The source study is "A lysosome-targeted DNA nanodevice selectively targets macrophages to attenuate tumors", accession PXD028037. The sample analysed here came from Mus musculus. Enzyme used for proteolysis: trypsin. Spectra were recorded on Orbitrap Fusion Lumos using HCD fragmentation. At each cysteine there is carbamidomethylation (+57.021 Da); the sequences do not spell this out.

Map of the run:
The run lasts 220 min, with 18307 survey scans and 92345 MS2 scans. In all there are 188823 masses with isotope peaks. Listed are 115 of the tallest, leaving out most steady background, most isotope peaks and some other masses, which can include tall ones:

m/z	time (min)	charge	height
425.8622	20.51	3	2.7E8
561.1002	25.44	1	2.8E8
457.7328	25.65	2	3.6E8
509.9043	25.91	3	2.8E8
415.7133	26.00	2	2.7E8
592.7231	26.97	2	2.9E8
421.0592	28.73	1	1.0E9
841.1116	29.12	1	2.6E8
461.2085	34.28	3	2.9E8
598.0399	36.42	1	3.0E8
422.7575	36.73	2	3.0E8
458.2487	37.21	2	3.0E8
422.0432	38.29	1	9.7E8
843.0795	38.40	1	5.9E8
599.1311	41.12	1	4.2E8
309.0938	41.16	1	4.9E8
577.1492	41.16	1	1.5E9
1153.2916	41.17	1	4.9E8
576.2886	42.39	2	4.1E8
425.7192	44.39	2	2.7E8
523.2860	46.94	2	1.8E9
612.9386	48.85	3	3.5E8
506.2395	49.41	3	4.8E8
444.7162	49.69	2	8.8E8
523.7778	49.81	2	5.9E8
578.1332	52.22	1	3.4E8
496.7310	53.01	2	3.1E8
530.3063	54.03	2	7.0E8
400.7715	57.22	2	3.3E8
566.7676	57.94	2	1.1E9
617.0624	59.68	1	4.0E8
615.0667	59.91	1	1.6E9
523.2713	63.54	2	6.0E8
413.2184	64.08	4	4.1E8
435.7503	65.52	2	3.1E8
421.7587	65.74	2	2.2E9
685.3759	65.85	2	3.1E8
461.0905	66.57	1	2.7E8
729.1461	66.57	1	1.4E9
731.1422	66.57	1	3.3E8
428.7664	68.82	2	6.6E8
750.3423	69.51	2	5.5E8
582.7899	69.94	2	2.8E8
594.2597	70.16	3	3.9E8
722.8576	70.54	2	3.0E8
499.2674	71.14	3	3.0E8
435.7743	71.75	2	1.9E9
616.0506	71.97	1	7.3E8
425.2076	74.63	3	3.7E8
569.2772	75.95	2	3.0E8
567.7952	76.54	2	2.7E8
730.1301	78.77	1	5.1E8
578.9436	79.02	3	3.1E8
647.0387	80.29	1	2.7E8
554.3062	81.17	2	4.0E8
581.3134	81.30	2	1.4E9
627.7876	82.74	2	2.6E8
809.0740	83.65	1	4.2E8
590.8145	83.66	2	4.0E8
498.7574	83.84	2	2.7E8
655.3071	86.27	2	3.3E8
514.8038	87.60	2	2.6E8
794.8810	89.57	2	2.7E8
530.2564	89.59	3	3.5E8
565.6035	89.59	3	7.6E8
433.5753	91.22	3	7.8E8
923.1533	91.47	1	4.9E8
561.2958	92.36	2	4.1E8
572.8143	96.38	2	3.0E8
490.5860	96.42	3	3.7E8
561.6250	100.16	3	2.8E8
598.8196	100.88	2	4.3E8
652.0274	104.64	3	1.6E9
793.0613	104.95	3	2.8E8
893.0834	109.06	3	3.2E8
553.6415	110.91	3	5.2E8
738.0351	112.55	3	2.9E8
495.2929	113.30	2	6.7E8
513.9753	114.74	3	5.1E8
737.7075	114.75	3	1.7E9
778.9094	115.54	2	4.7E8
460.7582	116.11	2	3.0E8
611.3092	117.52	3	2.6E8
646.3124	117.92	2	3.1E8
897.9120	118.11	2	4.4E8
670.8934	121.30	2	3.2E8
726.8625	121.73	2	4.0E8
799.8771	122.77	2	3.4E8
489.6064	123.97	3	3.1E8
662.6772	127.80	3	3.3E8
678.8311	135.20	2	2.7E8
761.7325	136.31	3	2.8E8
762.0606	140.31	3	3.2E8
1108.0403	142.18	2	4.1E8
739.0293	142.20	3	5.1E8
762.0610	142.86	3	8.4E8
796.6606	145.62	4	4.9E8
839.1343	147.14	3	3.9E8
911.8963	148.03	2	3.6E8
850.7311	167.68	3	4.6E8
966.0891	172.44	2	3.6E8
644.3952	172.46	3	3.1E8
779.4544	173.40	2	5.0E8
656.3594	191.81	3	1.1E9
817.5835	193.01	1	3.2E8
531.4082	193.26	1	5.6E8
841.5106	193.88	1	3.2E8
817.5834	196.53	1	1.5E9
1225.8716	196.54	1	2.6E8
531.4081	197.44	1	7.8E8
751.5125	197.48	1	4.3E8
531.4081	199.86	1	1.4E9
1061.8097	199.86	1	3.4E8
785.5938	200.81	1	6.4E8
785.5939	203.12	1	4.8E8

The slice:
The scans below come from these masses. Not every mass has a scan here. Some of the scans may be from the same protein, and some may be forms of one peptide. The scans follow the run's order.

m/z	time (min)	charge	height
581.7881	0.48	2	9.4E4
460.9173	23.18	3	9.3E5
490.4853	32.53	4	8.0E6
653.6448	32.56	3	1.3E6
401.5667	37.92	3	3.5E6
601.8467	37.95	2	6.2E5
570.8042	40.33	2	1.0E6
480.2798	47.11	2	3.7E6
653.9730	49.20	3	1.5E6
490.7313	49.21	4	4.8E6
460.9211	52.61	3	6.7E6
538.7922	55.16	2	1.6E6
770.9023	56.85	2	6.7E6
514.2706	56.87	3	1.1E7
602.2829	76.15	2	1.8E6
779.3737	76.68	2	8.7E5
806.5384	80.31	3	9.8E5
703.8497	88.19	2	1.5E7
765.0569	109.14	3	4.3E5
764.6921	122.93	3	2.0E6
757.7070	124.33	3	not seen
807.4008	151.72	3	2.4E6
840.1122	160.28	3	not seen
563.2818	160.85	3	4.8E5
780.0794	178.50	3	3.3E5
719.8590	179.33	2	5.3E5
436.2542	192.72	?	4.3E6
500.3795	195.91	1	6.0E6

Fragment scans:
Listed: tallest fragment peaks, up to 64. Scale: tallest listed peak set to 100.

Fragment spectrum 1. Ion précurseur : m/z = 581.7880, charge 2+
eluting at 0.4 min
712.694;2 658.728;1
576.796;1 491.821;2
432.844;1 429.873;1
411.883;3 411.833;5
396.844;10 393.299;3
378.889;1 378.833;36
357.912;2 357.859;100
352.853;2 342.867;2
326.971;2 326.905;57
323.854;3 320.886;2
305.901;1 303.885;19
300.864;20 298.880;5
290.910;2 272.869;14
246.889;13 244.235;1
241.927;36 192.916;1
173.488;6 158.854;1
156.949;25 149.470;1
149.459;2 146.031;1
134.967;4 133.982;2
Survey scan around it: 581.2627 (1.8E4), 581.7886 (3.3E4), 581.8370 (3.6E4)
Peak identities: none
Plausible peptides: unidentified

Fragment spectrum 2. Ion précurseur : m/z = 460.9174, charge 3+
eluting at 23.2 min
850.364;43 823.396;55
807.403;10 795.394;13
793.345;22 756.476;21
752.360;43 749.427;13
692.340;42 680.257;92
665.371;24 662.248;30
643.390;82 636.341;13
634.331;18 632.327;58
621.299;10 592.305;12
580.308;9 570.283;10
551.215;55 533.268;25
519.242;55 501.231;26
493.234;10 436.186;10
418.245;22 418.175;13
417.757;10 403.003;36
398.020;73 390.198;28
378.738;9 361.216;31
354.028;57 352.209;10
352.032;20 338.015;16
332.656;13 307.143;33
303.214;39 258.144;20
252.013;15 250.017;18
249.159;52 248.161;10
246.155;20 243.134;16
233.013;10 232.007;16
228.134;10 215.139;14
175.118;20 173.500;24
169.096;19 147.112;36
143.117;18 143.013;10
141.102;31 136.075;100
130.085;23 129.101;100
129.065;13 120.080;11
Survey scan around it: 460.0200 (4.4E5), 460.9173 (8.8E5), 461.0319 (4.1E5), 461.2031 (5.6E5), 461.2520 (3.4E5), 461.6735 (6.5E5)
Peak identities: 129.101 = y1-18; 130.085 = y1-17; 136.075 = Y immonium; 147.112 = y1; 258.144 = y2-18; 390.198 = y3; 501.231 = y4-18; 519.242 = y4; 570.283 = y9^2+; 632.327 = y5; 634.331 = y10^2+; 749.427 = b6; 795.394 = y6
Plausible peptides: {"LKKDTYLENEK": "99%"}
From: Dolichyl-diphosphooligosaccharide--protein glycosyltransferase subunit 1 (Rpn1, Q91YQ5)
Another precursor seems to contribute: AGLEDECK (2+), giving 129.065 = b2; 307.143 = y2; 436.186 = y3; 551.215 = y4; 680.257 = y5; 793.345 = y6; 850.364 = y7

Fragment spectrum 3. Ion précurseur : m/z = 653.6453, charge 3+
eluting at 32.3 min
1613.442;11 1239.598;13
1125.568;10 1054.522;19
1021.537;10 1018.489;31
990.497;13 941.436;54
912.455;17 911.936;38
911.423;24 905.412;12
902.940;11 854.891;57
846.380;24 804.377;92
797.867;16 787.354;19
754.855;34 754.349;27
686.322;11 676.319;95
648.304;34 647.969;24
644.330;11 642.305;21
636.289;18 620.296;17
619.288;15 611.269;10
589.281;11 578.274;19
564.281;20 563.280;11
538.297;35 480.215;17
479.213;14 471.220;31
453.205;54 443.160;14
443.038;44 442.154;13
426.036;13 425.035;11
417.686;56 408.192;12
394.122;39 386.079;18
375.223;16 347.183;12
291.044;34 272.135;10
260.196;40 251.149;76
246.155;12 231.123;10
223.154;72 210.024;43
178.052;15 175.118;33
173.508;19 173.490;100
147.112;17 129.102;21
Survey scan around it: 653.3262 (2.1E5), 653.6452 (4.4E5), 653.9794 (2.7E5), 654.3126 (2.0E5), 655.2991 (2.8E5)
Peak identities: 175.118 = y1; 223.154 = a2; 251.149 = b2; 272.135 = y2-17; 347.183 = b3-18; 417.686 = b7^2+; 453.205 = b8^2+; 471.220 = y8^2+; 563.280 = y10^2+; 578.274 = b10^2+; 589.281 = b5; 619.288 = y5; 620.296 = y11^2+; 642.305 = b11^2+; 647.969 = parent-17^3+; 648.304 = parent-17^3+ M+1; 676.319 = y6; 754.349 = y13^2+; 754.855 = y13^2+ M+1; 787.354 = y7-17; 797.867 = y14^2+; 804.377 = y7; 846.380 = y15-17^2+; 854.891 = y15^2+; 905.412 = b8; 911.423 = y16^2+; 941.436 = y8; 990.497 = a9; 1018.489 = b9; 1054.522 = y9; 1125.568 = y10; 1239.598 = y11
Plausible peptides: {"HLNSHMNALHQGMQANR": "99%"}
From: Glucose-6-phosphate 1-dehydrogenase X (G6pdx, Q00612)

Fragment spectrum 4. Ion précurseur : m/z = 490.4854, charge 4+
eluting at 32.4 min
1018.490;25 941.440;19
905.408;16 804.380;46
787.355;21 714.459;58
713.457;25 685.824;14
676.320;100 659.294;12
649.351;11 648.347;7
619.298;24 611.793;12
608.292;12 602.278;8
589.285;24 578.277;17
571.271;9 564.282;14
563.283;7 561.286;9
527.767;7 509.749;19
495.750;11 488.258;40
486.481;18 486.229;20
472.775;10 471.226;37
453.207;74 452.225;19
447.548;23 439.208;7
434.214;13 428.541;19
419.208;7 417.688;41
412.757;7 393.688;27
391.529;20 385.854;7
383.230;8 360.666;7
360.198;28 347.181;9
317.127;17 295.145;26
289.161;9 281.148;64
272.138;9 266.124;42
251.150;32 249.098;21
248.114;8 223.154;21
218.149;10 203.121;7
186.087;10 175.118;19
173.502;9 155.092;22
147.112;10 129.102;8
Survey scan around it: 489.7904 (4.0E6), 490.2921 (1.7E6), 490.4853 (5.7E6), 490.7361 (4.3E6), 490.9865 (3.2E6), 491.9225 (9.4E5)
The same neutral mass as scan 3, at another charge and at about the same time. Recurring here: scan 3's b10^2+, y1, y5, y6, y7, y8, y8^2+ and y10^2+.
Peak identities: 175.118 = y1; 186.087 = int. NA; 223.154 = a2; 251.150 = b2; 266.124 = int. HQ; 272.138 = y2-17; 289.161 = y2; 295.145 = b5^2+; 317.127 = int. MNA; 347.181 = b3-18; 360.198 = y3; 360.666 = b6^2+; 385.854 = b10^3+; 417.688 = b7^2+; 428.541 = b11^3+; 434.214 = b4-18; 447.548 = b12^3+; 452.225 = b4; 453.207 = b8^2+; 471.226 = y8^2+; 486.229 = parent-17^4+; 486.481 = parent-17^4+ M+1; 488.258 = y4; 509.749 = b9^2+; 527.767 = y9^2+; 561.286 = a5; 563.283 = y10^2+; 571.271 = b5-18; 578.277 = b10^2+; 589.285 = b5; 602.278 = y5-17; 611.793 = y11-17^2+; 619.298 = y5; 659.294 = y6-17; 676.320 = y6; 685.824 = y12^2+; 787.355 = y7-17; 804.380 = y7; 905.408 = b8; 941.440 = y8; 1018.490 = b9
Plausible peptides: {"HLNSHMNALHQGMQANR": "99%"}
From: Glucose-6-phosphate 1-dehydrogenase X (G6pdx, Q00612)

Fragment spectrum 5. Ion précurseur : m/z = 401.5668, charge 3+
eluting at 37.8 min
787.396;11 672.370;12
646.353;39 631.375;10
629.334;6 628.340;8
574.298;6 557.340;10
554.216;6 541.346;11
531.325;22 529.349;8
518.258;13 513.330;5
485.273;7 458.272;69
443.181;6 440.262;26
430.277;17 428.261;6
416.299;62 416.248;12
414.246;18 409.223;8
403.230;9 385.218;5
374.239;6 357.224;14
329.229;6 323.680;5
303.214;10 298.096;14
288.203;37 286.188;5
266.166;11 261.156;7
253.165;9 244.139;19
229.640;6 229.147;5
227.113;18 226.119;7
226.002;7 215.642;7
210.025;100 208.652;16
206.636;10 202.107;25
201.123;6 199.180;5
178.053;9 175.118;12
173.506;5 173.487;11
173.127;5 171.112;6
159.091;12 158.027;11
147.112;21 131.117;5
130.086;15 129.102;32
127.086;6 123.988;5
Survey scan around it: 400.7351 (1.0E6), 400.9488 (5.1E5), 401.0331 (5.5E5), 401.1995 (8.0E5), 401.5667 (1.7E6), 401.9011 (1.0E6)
Peak identities: 129.102 = y1-18; 130.086 = y1-17; 147.112 = y1; 173.127 = int. TV-28; 201.123 = int. TV; 208.652 = y3^2+; 227.113 = b2-17; 229.640 = b4^2+; 244.139 = b2; 266.166 = y4^2+; 286.188 = y2-17; 303.214 = y2; 323.680 = y5^2+; 329.229 = a3; 357.224 = b3; 385.218 = int. DIR; 416.299 = y3; 430.277 = a4; 440.262 = b4-18; 458.272 = b4; 529.349 = a5; 531.325 = y4; 557.340 = b5; 628.340 = y5-18; 646.353 = y5; 672.370 = b6; 787.396 = b7
Plausible peptides: {"SRLTVDDIRK": "99%"}
From: Glucose-6-phosphate 1-dehydrogenase X (G6pdx, Q00612)

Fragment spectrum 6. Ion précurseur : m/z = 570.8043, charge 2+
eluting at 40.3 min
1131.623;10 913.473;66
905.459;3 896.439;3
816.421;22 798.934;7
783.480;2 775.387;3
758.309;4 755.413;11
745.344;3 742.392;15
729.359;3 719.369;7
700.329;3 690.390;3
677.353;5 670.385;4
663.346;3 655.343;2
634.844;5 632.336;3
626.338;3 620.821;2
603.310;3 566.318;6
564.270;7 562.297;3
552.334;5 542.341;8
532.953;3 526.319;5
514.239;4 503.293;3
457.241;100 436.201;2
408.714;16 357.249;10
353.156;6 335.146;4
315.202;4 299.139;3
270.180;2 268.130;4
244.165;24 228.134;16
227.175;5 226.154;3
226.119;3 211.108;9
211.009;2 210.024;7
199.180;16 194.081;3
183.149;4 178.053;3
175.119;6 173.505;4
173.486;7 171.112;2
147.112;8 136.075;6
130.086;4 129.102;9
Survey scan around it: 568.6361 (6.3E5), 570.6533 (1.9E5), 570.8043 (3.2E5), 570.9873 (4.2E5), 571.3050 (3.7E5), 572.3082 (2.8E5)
Peak identities: 175.119 = y1; 211.108 = b2-17; 226.119 = int. QP; 228.134 = b2; 408.714 = y7^2+; 457.241 = y8^2+; 503.293 = y4; 632.336 = y5; 719.369 = y6; 816.421 = y7; 896.439 = y8-17; 913.473 = y8
Plausible peptides: {"VQPPSEVTQR": "99%"}
From: Arf-GAP with SH3 domain, ANK repeat and PH domain-containing protein 1 (Asap1, Q9QWY8)

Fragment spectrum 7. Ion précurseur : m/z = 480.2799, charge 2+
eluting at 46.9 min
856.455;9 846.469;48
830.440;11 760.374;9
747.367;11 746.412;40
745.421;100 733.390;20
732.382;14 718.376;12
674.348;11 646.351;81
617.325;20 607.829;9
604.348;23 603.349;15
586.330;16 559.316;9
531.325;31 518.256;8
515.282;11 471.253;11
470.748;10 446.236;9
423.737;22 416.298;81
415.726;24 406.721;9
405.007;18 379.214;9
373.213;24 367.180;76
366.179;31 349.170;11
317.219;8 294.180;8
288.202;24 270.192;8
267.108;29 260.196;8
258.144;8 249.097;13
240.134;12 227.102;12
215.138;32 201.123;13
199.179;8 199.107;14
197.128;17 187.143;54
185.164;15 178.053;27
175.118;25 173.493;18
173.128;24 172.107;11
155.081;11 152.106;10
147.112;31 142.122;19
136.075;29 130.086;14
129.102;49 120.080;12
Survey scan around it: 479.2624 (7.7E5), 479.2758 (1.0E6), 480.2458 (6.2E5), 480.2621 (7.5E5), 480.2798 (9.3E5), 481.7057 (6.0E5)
Relative to scan 5, the neutral mass is about 243.13 Da lighter. Recurring here: that scan's y1, y3, y4 and y5. Moved by the same mass: that scan's b4 to 215.138 (b2 here).
Peak identities: 129.102 = y1-18; 130.086 = y1-17; 147.112 = y1; 187.143 = a2; 197.128 = b2-18; 215.138 = b2; 373.213 = y6^2+; 416.298 = y3; 423.737 = y7^2+; 531.325 = y4; 646.351 = y5; 745.421 = y6; 846.469 = y7
Plausible peptides: {"LTVDDIRK": "99%"}
From: Glucose-6-phosphate 1-dehydrogenase X (G6pdx, Q00612)

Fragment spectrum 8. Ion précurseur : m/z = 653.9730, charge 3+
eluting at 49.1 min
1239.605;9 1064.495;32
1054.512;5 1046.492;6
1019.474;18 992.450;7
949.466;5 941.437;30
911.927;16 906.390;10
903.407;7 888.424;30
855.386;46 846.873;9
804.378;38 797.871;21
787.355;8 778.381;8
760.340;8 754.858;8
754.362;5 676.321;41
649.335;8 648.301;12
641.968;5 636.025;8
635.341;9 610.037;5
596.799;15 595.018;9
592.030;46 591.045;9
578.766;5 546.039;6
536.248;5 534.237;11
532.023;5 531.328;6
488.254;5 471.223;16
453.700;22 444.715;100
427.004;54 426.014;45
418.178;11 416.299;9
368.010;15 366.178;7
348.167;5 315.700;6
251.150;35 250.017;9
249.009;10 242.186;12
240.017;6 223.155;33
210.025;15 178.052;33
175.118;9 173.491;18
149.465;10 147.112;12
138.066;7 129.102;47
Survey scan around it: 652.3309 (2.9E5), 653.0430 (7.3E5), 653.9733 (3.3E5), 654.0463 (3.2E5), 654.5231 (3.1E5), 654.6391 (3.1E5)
Against scan 3, this peptide measures about 0.98 Da heavier. Recurring here: scan 3's y6, y7, y8, y8^2+, y9, y11, y13^2+ and y14^2+. Shifted by that mass, divided by the ion's charge: that scan's b7^2+ to 418.178, b8 to 906.390, b8^2+ to 453.700, b9 to 1019.474, b10^2+ to 578.766.
Peak identities: 175.118 = y1; 223.155 = a2; 251.150 = b2; 348.167 = b3-18; 366.178 = b3; 418.178 = b7^2+; 453.700 = b8^2+; 471.223 = y8^2+; 488.254 = y4; 578.766 = b10^2+; 648.301 = parent-17^3+; 676.321 = y6; 754.362 = y13^2+; 754.858 = y13^2+ M+1; 787.355 = y7-17; 797.871 = y14^2+; 804.378 = y7; 846.873 = y15-17^2+; 855.386 = y15^2+; 903.407 = y16-17^2+; 906.390 = b8; 911.927 = y16^2+; 941.437 = y8; 1019.474 = b9; 1054.512 = y9; 1239.605 = y11
Plausible peptides: {"HLN[+0.9840]SHMNALHQGMQANR": "99%"}
From: Glucose-6-phosphate 1-dehydrogenase X (G6pdx, Q00612)

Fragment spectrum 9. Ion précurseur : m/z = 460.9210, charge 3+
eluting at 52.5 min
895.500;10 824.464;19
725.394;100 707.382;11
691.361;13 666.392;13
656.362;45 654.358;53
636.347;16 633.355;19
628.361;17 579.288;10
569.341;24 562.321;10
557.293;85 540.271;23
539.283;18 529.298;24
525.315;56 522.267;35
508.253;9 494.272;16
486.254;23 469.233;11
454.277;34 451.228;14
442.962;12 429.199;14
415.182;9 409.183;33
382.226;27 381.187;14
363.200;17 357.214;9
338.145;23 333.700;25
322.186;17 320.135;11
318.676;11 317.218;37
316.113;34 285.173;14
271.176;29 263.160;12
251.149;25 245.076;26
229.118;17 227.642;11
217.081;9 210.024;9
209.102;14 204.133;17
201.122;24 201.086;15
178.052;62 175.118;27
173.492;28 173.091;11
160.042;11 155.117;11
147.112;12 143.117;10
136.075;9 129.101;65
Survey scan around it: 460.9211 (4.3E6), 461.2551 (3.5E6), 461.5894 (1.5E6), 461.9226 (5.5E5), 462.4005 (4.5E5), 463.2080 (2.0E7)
Peak identities: 129.101 = y1-18; 147.112 = y1; 173.091 = int. EA-28; 201.086 = int. EA; 201.122 = int. LD-28; 204.133 = y2; 209.102 = int. AH; 217.081 = int. DE-28; 227.642 = y4^2+; 229.118 = int. LD; 245.076 = int. DE; 251.149 = int. HL; 263.160 = y5^2+; 316.113 = int. DEA; 317.218 = y3; 318.676 = y6-18^2+; 320.135 = int. EAH-18; 322.186 = int. AHL; 338.145 = int. EAH; 357.214 = b3; 363.200 = y7^2+; 409.183 = int. AEAH; 415.182 = int. DEAV; 429.199 = int. LDEA; 451.228 = int. EAHL; 454.277 = y4; 469.233 = b4-17; 486.254 = b4; 525.315 = y5; 529.298 = a5; 539.283 = b5-18; 540.271 = b5-17; 557.293 = b5; 636.347 = y6-18; 654.358 = y6; 656.362 = b6; 707.382 = y7-18; 725.394 = y7; 824.464 = y8; 895.500 = y9
Plausible peptides: {"KLDEAVAEAHLGK": "99%"}
From: Adenosylhomocysteinase (Ahcy, P50247)

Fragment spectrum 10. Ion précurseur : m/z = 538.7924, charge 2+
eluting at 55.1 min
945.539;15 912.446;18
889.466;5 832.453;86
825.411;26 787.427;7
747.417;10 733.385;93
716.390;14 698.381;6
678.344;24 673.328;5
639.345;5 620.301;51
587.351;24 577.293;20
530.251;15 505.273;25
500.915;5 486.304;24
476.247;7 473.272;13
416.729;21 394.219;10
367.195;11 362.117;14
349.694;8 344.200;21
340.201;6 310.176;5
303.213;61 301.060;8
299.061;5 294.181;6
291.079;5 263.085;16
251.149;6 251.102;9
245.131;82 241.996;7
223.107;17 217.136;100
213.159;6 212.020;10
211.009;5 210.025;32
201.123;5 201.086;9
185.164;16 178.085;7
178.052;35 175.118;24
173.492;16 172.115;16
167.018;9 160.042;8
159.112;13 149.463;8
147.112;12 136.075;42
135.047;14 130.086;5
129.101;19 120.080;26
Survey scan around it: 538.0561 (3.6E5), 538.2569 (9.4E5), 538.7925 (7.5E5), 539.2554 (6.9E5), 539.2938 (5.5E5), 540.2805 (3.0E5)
Peak identities: 175.118 = y1; 185.164 = int. LV-28; 213.159 = int. LV; 217.136 = a2; 245.131 = b2; 303.213 = y2; 344.200 = b3; 367.195 = y6^2+; 416.729 = y7^2+; 473.272 = y8^2+; 505.273 = y4; 620.301 = y5; 733.385 = y6; 832.453 = y7; 945.539 = y8
Plausible peptides: {"MLVLDSDKR": "99%"}
From: Mitogen-activated protein kinase 14 (Mapk14, P47811)

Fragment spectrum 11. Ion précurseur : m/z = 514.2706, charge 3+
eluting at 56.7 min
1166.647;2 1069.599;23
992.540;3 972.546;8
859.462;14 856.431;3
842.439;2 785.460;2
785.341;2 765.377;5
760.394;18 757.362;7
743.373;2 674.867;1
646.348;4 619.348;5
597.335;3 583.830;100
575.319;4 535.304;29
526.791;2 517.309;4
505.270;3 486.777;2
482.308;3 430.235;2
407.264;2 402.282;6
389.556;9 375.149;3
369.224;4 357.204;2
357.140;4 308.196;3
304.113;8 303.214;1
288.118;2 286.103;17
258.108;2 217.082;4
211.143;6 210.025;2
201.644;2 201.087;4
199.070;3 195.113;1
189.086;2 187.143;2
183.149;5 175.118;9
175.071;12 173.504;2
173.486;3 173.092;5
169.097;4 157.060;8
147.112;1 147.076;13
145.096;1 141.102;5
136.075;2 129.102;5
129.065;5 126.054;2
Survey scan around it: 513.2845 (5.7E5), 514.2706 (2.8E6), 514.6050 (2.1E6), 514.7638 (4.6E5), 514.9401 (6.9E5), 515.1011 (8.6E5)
Peak identities: 141.102 = int. AP-28; 147.076 = a2; 157.060 = b2-18; 169.097 = int. AP; 173.092 = int. EA-28; 175.071 = b2; 175.118 = y1; 183.149 = int. PL-28; 189.086 = int. SE-28; 195.113 = int. PP; 199.070 = int. SE-18; 201.087 = int. EA; 201.644 = y3^2+; 211.143 = int. PL; 217.082 = int. SE; 286.103 = b3-18; 288.118 = int. SEA; 303.214 = y2; 304.113 = b3; 308.196 = int. PPL; 357.140 = b4-18; 375.149 = b4; 402.282 = y3; 407.264 = int. PPLV; 430.235 = y7^2+; 486.777 = y8^2+; 517.309 = y4; 526.791 = y9-17^2+; 535.304 = y9^2+; 575.319 = y10-17^2+; 583.830 = y10^2+; 619.348 = y11^2+; 646.348 = y5; 674.867 = y12-18^2+; 743.373 = y6-17; 760.394 = y6; 842.439 = y7-17; 859.462 = y7; 972.546 = y8; 1069.599 = y9; 1166.647 = y10
Plausible peptides: {"SSEAPPLVNEDVKR": "99%"}
From: Dolichyl-diphosphooligosaccharide--protein glycosyltransferase subunit 1 (Rpn1, Q91YQ5)

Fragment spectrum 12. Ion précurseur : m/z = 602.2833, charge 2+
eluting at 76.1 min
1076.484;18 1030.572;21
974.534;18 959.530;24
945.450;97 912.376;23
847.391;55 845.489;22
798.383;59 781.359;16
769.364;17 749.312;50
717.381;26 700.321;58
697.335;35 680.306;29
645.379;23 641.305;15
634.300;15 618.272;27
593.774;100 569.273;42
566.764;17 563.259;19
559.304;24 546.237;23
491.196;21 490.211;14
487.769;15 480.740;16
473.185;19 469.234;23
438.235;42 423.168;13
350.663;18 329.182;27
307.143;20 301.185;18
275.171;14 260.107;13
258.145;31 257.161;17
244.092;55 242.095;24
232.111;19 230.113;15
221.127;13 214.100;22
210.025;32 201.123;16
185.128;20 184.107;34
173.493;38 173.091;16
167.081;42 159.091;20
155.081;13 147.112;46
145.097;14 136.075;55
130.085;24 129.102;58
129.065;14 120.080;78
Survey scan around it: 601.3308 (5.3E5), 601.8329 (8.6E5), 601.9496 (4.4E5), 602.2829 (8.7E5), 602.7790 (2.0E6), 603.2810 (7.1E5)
Peak identities: 120.080 = F immonium; 129.065 = b2; 129.102 = y1-18; 130.085 = y1-17; 147.112 = y1; 244.092 = b3; 307.143 = y2; 350.663 = y5^2+; 480.740 = y7^2+; 546.237 = y4-17; 563.259 = y4; 566.764 = y9^2+; 593.774 = parent-17^2+; 641.305 = b6; 700.321 = y5; 769.364 = b7; 847.391 = y6
Plausible peptides: {"AGDIFHQQCK": "99%"}
From: Glucose-6-phosphate 1-dehydrogenase X (G6pdx, Q00612)

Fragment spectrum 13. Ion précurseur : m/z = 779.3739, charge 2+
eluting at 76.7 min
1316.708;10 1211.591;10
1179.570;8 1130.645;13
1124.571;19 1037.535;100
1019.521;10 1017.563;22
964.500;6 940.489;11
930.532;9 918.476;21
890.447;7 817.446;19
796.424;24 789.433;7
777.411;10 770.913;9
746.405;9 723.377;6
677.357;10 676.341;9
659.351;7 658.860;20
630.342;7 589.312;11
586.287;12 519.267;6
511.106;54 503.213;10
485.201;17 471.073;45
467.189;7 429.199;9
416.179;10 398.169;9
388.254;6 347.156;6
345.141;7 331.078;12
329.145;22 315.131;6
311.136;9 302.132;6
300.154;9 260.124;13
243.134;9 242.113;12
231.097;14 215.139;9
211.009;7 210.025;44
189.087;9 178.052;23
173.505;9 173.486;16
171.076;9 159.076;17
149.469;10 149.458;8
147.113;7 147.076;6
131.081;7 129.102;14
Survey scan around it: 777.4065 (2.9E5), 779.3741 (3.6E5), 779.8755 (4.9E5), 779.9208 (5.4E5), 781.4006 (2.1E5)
Peak identities: 131.081 = a2; 159.076 = b2; 231.097 = y2-18; 242.113 = b3-18; 260.124 = b3; 329.145 = b4-18; 347.156 = b4; 416.179 = b5-18; 503.213 = b6-18; 519.267 = y10^2+; 586.287 = y5; 589.312 = int. PGSPLH; 796.424 = y7; 940.489 = y9; 1019.521 = y10-18; 1037.535 = y10; 1124.571 = y11; 1211.591 = y12
Plausible peptides: {"SATSSSPGSPLHSLET": "95%"}
From: Plasma membrane calcium-transporting ATPase 1 (Atp2b1, G5E829) (or a close relative)

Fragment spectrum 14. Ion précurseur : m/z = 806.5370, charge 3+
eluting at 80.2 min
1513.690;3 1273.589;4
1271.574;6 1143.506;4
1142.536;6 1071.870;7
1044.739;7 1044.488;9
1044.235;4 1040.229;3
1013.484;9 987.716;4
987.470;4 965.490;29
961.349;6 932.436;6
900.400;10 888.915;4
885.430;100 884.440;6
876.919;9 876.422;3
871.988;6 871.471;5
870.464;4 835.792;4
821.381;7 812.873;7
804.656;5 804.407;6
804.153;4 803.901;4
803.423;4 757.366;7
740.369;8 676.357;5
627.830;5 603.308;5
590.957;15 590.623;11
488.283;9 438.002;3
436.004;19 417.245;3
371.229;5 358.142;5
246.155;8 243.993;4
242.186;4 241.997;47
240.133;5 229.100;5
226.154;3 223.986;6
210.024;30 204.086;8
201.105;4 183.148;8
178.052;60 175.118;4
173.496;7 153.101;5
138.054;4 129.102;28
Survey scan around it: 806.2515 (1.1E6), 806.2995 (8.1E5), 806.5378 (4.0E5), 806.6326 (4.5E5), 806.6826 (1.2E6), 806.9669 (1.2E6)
Peak identities: none
Plausible peptides: no peptide assigned

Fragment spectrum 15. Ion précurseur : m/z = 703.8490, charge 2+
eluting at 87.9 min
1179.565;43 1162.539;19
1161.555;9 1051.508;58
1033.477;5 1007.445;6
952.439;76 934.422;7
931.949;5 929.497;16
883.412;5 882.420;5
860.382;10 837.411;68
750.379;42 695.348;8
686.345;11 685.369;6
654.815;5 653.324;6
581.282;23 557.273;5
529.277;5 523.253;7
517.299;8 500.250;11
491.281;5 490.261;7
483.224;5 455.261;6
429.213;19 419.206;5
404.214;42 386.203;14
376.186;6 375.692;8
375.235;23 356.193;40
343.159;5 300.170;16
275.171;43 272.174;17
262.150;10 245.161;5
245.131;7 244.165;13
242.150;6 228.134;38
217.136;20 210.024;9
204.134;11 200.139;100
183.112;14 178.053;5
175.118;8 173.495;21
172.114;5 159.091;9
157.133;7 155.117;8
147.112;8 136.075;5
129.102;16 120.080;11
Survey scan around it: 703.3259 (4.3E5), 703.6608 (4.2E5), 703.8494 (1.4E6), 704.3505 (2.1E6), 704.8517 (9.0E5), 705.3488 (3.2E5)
Peak identities: 136.075 = Y immonium; 175.118 = y1; 200.139 = a2; 228.134 = b2; 242.150 = int. IQ; 262.150 = y2; 343.159 = int. QVD; 356.193 = b3; 375.235 = y3; 375.692 = y6^2+; 419.206 = y7^2+; 455.261 = b4; 490.261 = y4; 581.282 = y10-18^2+; 653.324 = y5; 750.379 = y6; 837.411 = y7; 934.422 = y8-18; 952.439 = y8; 1051.508 = y9; 1161.555 = y10-18; 1162.539 = y10-17; 1179.565 = y10
Plausible peptides: {"NIQVDSPYDISR": "99%"}
From: Dolichyl-diphosphooligosaccharide--protein glycosyltransferase subunit 1 (Rpn1, Q91YQ5)

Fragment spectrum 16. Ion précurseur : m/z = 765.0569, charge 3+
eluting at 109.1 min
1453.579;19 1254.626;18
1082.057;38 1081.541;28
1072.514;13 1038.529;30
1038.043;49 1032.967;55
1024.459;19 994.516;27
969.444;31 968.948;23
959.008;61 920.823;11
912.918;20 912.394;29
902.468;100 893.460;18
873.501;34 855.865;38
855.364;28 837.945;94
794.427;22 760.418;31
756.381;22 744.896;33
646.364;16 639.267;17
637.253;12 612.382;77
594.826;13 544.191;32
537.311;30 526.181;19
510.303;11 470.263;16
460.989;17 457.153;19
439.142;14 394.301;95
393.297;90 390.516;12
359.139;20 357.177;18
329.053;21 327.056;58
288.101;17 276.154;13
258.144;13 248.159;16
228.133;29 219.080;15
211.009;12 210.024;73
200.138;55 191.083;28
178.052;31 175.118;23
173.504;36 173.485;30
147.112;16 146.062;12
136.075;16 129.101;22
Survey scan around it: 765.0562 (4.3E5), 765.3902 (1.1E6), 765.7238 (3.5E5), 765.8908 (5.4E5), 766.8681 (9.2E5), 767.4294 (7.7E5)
Peak identities: 129.101 = y1-18; 147.112 = y1; 191.083 = a2; 219.080 = b2; 248.159 = y2; 288.101 = b3-18; 359.139 = b4-18; 744.896 = y13^2+; 794.427 = y14^2+; 837.945 = y15^2+; 893.460 = y16-18^2+; 902.468 = y16^2+; 959.008 = y17^2+; 994.516 = y18^2+; 1038.043 = y19^2+
Plausible peptides: {"MSSALESVTVNNRPLEMSVTK": "99%"}
From: Cyclic AMP-dependent transcription factor ATF-3 (Atf3, Q60765)

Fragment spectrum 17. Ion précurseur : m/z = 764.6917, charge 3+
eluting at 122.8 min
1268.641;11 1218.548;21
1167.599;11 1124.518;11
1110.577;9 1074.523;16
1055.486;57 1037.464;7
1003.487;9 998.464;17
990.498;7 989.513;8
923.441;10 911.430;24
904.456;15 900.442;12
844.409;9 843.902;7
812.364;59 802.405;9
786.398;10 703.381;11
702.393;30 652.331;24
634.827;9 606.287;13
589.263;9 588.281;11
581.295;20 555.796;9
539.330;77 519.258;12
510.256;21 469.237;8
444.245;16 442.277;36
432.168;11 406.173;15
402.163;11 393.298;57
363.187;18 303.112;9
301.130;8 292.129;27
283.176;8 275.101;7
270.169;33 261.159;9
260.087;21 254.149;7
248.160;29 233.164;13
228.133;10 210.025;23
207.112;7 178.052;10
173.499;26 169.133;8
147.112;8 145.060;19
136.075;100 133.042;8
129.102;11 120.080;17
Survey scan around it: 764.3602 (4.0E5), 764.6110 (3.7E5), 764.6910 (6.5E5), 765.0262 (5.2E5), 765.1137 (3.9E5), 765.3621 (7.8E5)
Peak identities: 120.080 = F immonium; 129.102 = y1-18; 133.042 = C(cam) immonium; 136.075 = Y immonium; 145.060 = int. GS; 147.112 = y1; 228.133 = int. NL; 248.160 = y2; 254.149 = int. PVG; 275.101 = b2-17; 292.129 = b2; 303.112 = int. CAA; 363.187 = y3; 406.173 = b3; 469.237 = int. PVGSGA; 510.256 = y4; 519.258 = b4; 581.295 = y5; 588.281 = b5-18; 589.263 = b5-17; 606.287 = b5; 652.331 = y6; 802.405 = b7; 812.364 = y7; 843.902 = y17^2+; 844.409 = y17^2+ M+1; 911.430 = y8; 998.464 = y9; 1003.487 = b10; 1037.464 = y10-18; 1055.486 = y10; 1074.523 = b11; 1218.548 = y11
Plausible peptides: {"YQNLSPVGSGAYGSVCAAFDTK": "99%"}
From: Mitogen-activated protein kinase 14 (Mapk14, P47811)

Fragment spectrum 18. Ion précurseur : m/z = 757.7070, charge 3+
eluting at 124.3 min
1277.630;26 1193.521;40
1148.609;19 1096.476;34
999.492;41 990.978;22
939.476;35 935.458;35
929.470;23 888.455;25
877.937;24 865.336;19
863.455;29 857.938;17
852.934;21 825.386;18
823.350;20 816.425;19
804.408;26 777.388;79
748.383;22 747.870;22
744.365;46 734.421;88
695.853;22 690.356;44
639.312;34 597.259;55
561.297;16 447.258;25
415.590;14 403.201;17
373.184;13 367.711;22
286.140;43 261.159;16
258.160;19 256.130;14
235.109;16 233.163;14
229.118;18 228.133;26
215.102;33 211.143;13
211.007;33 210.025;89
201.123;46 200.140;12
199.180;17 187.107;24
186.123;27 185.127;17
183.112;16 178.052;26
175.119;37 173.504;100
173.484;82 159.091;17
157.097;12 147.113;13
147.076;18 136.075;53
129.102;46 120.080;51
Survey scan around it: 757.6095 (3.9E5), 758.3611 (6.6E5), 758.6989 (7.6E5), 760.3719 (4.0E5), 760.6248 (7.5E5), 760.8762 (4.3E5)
Peak identities: 120.080 = F immonium; 136.075 = Y immonium; 147.076 = a2; 175.119 = y1; 256.130 = b3-18; 373.184 = y3-17; 744.365 = y6; 747.870 = y12^2+; 777.388 = b7; 804.408 = y13^2+; 877.937 = y14^2+; 935.458 = y15^2+; 990.978 = y16-17^2+; 999.492 = y16^2+; 1148.609 = y9
Plausible peptides: {"SSVQDFICVSYLKPEQQSR": "90%"}
From: Ras and Rab interactor 3 (Rin3, P59729)

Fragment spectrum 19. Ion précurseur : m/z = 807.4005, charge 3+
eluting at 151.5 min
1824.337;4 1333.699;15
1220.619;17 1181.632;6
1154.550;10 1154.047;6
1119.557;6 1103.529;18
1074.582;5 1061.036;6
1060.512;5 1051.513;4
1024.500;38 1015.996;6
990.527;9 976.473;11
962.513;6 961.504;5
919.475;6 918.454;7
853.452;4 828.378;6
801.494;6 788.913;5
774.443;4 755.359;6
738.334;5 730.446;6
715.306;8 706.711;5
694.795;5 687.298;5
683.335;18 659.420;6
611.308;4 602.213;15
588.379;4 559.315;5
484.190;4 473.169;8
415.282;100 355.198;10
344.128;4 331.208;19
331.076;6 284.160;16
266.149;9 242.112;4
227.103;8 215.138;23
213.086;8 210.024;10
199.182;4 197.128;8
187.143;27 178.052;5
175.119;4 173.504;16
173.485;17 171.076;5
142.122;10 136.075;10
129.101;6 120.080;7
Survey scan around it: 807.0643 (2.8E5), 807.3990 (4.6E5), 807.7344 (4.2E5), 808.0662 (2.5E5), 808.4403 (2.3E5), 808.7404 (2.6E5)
Peak identities: 175.119 = y1; 187.143 = a2; 197.128 = b2-18; 215.138 = b2; 284.160 = b3-18; 331.208 = y3; 344.128 = int. PDM; 355.198 = b4-18; 473.169 = int. PDME; 559.315 = y5; 602.213 = int. PDMEE; 774.443 = y7; 918.454 = y16^2+; 990.527 = y9; 1015.996 = y18-17^2+; 1024.500 = y18^2+; 1051.513 = y19-17^2+; 1103.529 = y20^2+; 1119.557 = y10; 1154.047 = y21^2+; 1154.550 = y21^2+ M+1; 1220.619 = y11; 1333.699 = y12
Plausible peptides: {"ITSAPDMEEILTESESKLDGVR": "99%"}
From: Translin-associated protein X (Tsnax, Q9QZE7)

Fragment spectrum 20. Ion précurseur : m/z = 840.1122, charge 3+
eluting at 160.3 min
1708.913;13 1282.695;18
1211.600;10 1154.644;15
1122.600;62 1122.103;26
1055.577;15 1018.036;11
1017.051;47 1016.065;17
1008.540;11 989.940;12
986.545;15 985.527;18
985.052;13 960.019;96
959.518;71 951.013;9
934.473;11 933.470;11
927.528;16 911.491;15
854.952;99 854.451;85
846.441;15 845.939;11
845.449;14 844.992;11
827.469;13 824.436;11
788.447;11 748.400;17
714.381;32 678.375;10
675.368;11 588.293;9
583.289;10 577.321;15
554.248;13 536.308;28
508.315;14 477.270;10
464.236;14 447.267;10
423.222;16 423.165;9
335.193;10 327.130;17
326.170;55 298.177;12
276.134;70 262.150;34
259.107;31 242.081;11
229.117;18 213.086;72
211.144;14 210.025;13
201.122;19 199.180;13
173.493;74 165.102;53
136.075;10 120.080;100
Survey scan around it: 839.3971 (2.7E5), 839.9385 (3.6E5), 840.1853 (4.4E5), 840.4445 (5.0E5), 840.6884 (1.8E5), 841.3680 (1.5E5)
Peak identities: 120.080 = F immonium; 259.107 = b2-17; 276.134 = b2; 326.170 = int. PDL; 327.130 = int. PDN; 335.193 = y3; 423.222 = int. PDLP; 464.236 = y4; 536.308 = int. PDLPL; 577.321 = y5; 583.289 = b5-18; 714.381 = y6; 748.400 = y20^3+; 827.469 = y7; 845.449 = y15-18^2+; 845.939 = y15-17^2+; 846.441 = y15-17^2+ M+1; 854.451 = y15^2+; 854.952 = y15^2+ M+1; 951.013 = y17-17^2+; 959.518 = y17^2+; 960.019 = y17^2+ M+1; 1016.065 = y18^2+; 1055.577 = y9; 1122.103 = y20^2+; 1122.600 = y20^2+ M+1; 1154.644 = y10; 1282.695 = y11
Plausible peptides: {"FQPDLPLPDNVQVEVIHIESTK": "99%"}
From: Gamma-parvin (Parvg, Q9ERD8)

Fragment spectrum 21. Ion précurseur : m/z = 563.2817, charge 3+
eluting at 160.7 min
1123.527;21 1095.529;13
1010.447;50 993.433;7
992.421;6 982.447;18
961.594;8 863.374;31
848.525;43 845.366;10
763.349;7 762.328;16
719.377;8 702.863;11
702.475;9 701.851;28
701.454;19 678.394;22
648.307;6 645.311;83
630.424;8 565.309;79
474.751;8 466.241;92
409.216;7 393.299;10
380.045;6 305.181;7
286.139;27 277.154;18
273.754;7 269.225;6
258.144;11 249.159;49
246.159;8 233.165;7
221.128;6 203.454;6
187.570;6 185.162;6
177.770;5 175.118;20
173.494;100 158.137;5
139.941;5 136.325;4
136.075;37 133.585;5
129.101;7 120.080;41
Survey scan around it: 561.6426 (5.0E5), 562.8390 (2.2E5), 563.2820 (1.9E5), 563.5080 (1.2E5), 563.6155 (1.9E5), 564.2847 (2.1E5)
Peak identities: 120.080 = F immonium; 136.075 = Y immonium; 175.118 = y1; 246.159 = y2; 258.144 = a3; 286.139 = b3; 409.216 = y3; 466.241 = y4; 565.309 = y5; 645.311 = y11^2+; 678.394 = y6; 701.851 = y12^2+; 762.328 = b7; 845.366 = b8-18; 863.374 = b8; 982.447 = a9; 992.421 = b9-18; 993.433 = b9-18 M+1; 1010.447 = b9; 1095.529 = a10; 1123.527 = b10
Plausible peptides: {"DGLLPEDTFIVGYAR with a sodium ion in place of a proton (+21.982 Da); the site is not settled": "90%"}
From: Glucose-6-phosphate 1-dehydrogenase X (G6pdx, Q00612)

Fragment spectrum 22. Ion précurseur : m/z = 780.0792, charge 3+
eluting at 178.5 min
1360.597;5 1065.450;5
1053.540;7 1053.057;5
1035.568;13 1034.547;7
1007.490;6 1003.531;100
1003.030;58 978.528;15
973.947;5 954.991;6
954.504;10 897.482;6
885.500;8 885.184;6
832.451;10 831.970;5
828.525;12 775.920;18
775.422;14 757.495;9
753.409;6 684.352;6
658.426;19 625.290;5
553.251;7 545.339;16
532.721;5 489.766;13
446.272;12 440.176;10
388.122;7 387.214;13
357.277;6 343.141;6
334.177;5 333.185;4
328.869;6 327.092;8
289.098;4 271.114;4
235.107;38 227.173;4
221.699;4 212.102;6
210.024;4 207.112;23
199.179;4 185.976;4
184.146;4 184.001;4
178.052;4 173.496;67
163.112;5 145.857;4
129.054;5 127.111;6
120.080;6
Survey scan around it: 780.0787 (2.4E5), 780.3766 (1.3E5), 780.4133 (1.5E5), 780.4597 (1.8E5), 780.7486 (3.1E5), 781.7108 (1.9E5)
Peak identities: none
Plausible peptides: unknown

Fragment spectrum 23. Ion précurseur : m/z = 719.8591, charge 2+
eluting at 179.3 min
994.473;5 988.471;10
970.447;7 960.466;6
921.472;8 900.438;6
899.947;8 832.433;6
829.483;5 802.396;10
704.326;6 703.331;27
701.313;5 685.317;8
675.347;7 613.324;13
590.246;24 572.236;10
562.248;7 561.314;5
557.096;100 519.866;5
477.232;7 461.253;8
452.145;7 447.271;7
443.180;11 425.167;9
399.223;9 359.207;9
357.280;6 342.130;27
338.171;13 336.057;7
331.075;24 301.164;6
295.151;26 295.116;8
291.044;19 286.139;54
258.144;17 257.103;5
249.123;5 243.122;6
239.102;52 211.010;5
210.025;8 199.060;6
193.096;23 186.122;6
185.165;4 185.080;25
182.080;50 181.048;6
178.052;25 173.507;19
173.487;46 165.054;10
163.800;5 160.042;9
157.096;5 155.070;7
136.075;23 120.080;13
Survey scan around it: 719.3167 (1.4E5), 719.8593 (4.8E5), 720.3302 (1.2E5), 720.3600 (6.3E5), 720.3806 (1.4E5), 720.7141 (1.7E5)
Peak identities: 120.080 = F immonium; 136.075 = Y immonium; 182.080 = y1; 239.102 = y2; 258.144 = a3; 286.139 = b3; 338.171 = y3; 342.130 = int. PED; 399.223 = b4; 477.232 = int. DTFI; 590.246 = int. PEDTF; 703.331 = int. PEDTFI; 970.447 = b9-18
Plausible peptides: {"DGLLPEDTFIVGY": "99%"}
From: Glucose-6-phosphate 1-dehydrogenase X (G6pdx, Q00612)

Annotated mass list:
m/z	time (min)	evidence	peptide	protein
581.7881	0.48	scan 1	unknown	-
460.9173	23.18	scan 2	LKKDTYLENEK	Rpn1
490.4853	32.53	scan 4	HLNSHMNALHQGMQANR	G6pdx
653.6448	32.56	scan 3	HLNSHMNALHQGMQANR	G6pdx
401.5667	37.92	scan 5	SRLTVDDIRK	G6pdx
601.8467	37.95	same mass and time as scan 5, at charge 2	SRLTVDDIRK	G6pdx
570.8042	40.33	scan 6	VQPPSEVTQR	Asap1
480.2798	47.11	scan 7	LTVDDIRK	G6pdx
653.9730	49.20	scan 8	HLN[+0.9840]SHMNALHQGMQANR	G6pdx
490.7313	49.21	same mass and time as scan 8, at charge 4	HLN[+0.9840]SHMNALHQGMQANR	G6pdx
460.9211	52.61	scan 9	KLDEAVAEAHLGK	Ahcy
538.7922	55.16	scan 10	MLVLDSDKR	Mapk14
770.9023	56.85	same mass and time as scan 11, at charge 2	SSEAPPLVNEDVKR	Rpn1
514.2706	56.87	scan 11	SSEAPPLVNEDVKR	Rpn1
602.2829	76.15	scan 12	AGDIFHQQCK	G6pdx
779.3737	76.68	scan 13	SATSSSPGSPLHSLET	Atp2b1 (or a close relative)
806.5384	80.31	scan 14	unknown	-
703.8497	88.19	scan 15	NIQVDSPYDISR	Rpn1
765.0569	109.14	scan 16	MSSALESVTVNNRPLEMSVTK	Atf3
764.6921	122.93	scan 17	YQNLSPVGSGAYGSVCAAFDTK	Mapk14
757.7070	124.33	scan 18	SSVQDFICVSYLKPEQQSR	Rin3
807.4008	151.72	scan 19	ITSAPDMEEILTESESKLDGVR	Tsnax
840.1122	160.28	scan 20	FQPDLPLPDNVQVEVIHIESTK	Parvg
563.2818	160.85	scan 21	DGLLPEDTFIVGYAR + a sodium ion in place of a proton (+21.982 Da) (site open)	G6pdx
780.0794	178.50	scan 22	unknown	-
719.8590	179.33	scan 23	DGLLPEDTFIVGY	G6pdx
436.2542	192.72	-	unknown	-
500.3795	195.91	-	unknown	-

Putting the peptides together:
- Scans 2, 11 and 15: 3 peptides of Dolichyl-diphosphooligosaccharide--protein glycosyltransferase subunit 1 (Rpn1, Q91YQ5). These scans cover residues 26-39, 381-392 and 578-588 of its 608 residues.
- Scans 3, 4, 5, 7, 8, 12, 21 and 23: 6 peptides of Glucose-6-phosphate 1-dehydrogenase X (G6pdx, Q00612). These scans cover residues 58-82, 120-136 and 377-386 of its 515 residues.
- Scans 10 and 17: 2 peptides of Mitogen-activated protein kinase 14 (Mapk14, P47811). These scans cover residues 24-45 and 288-296 of its 360 residues.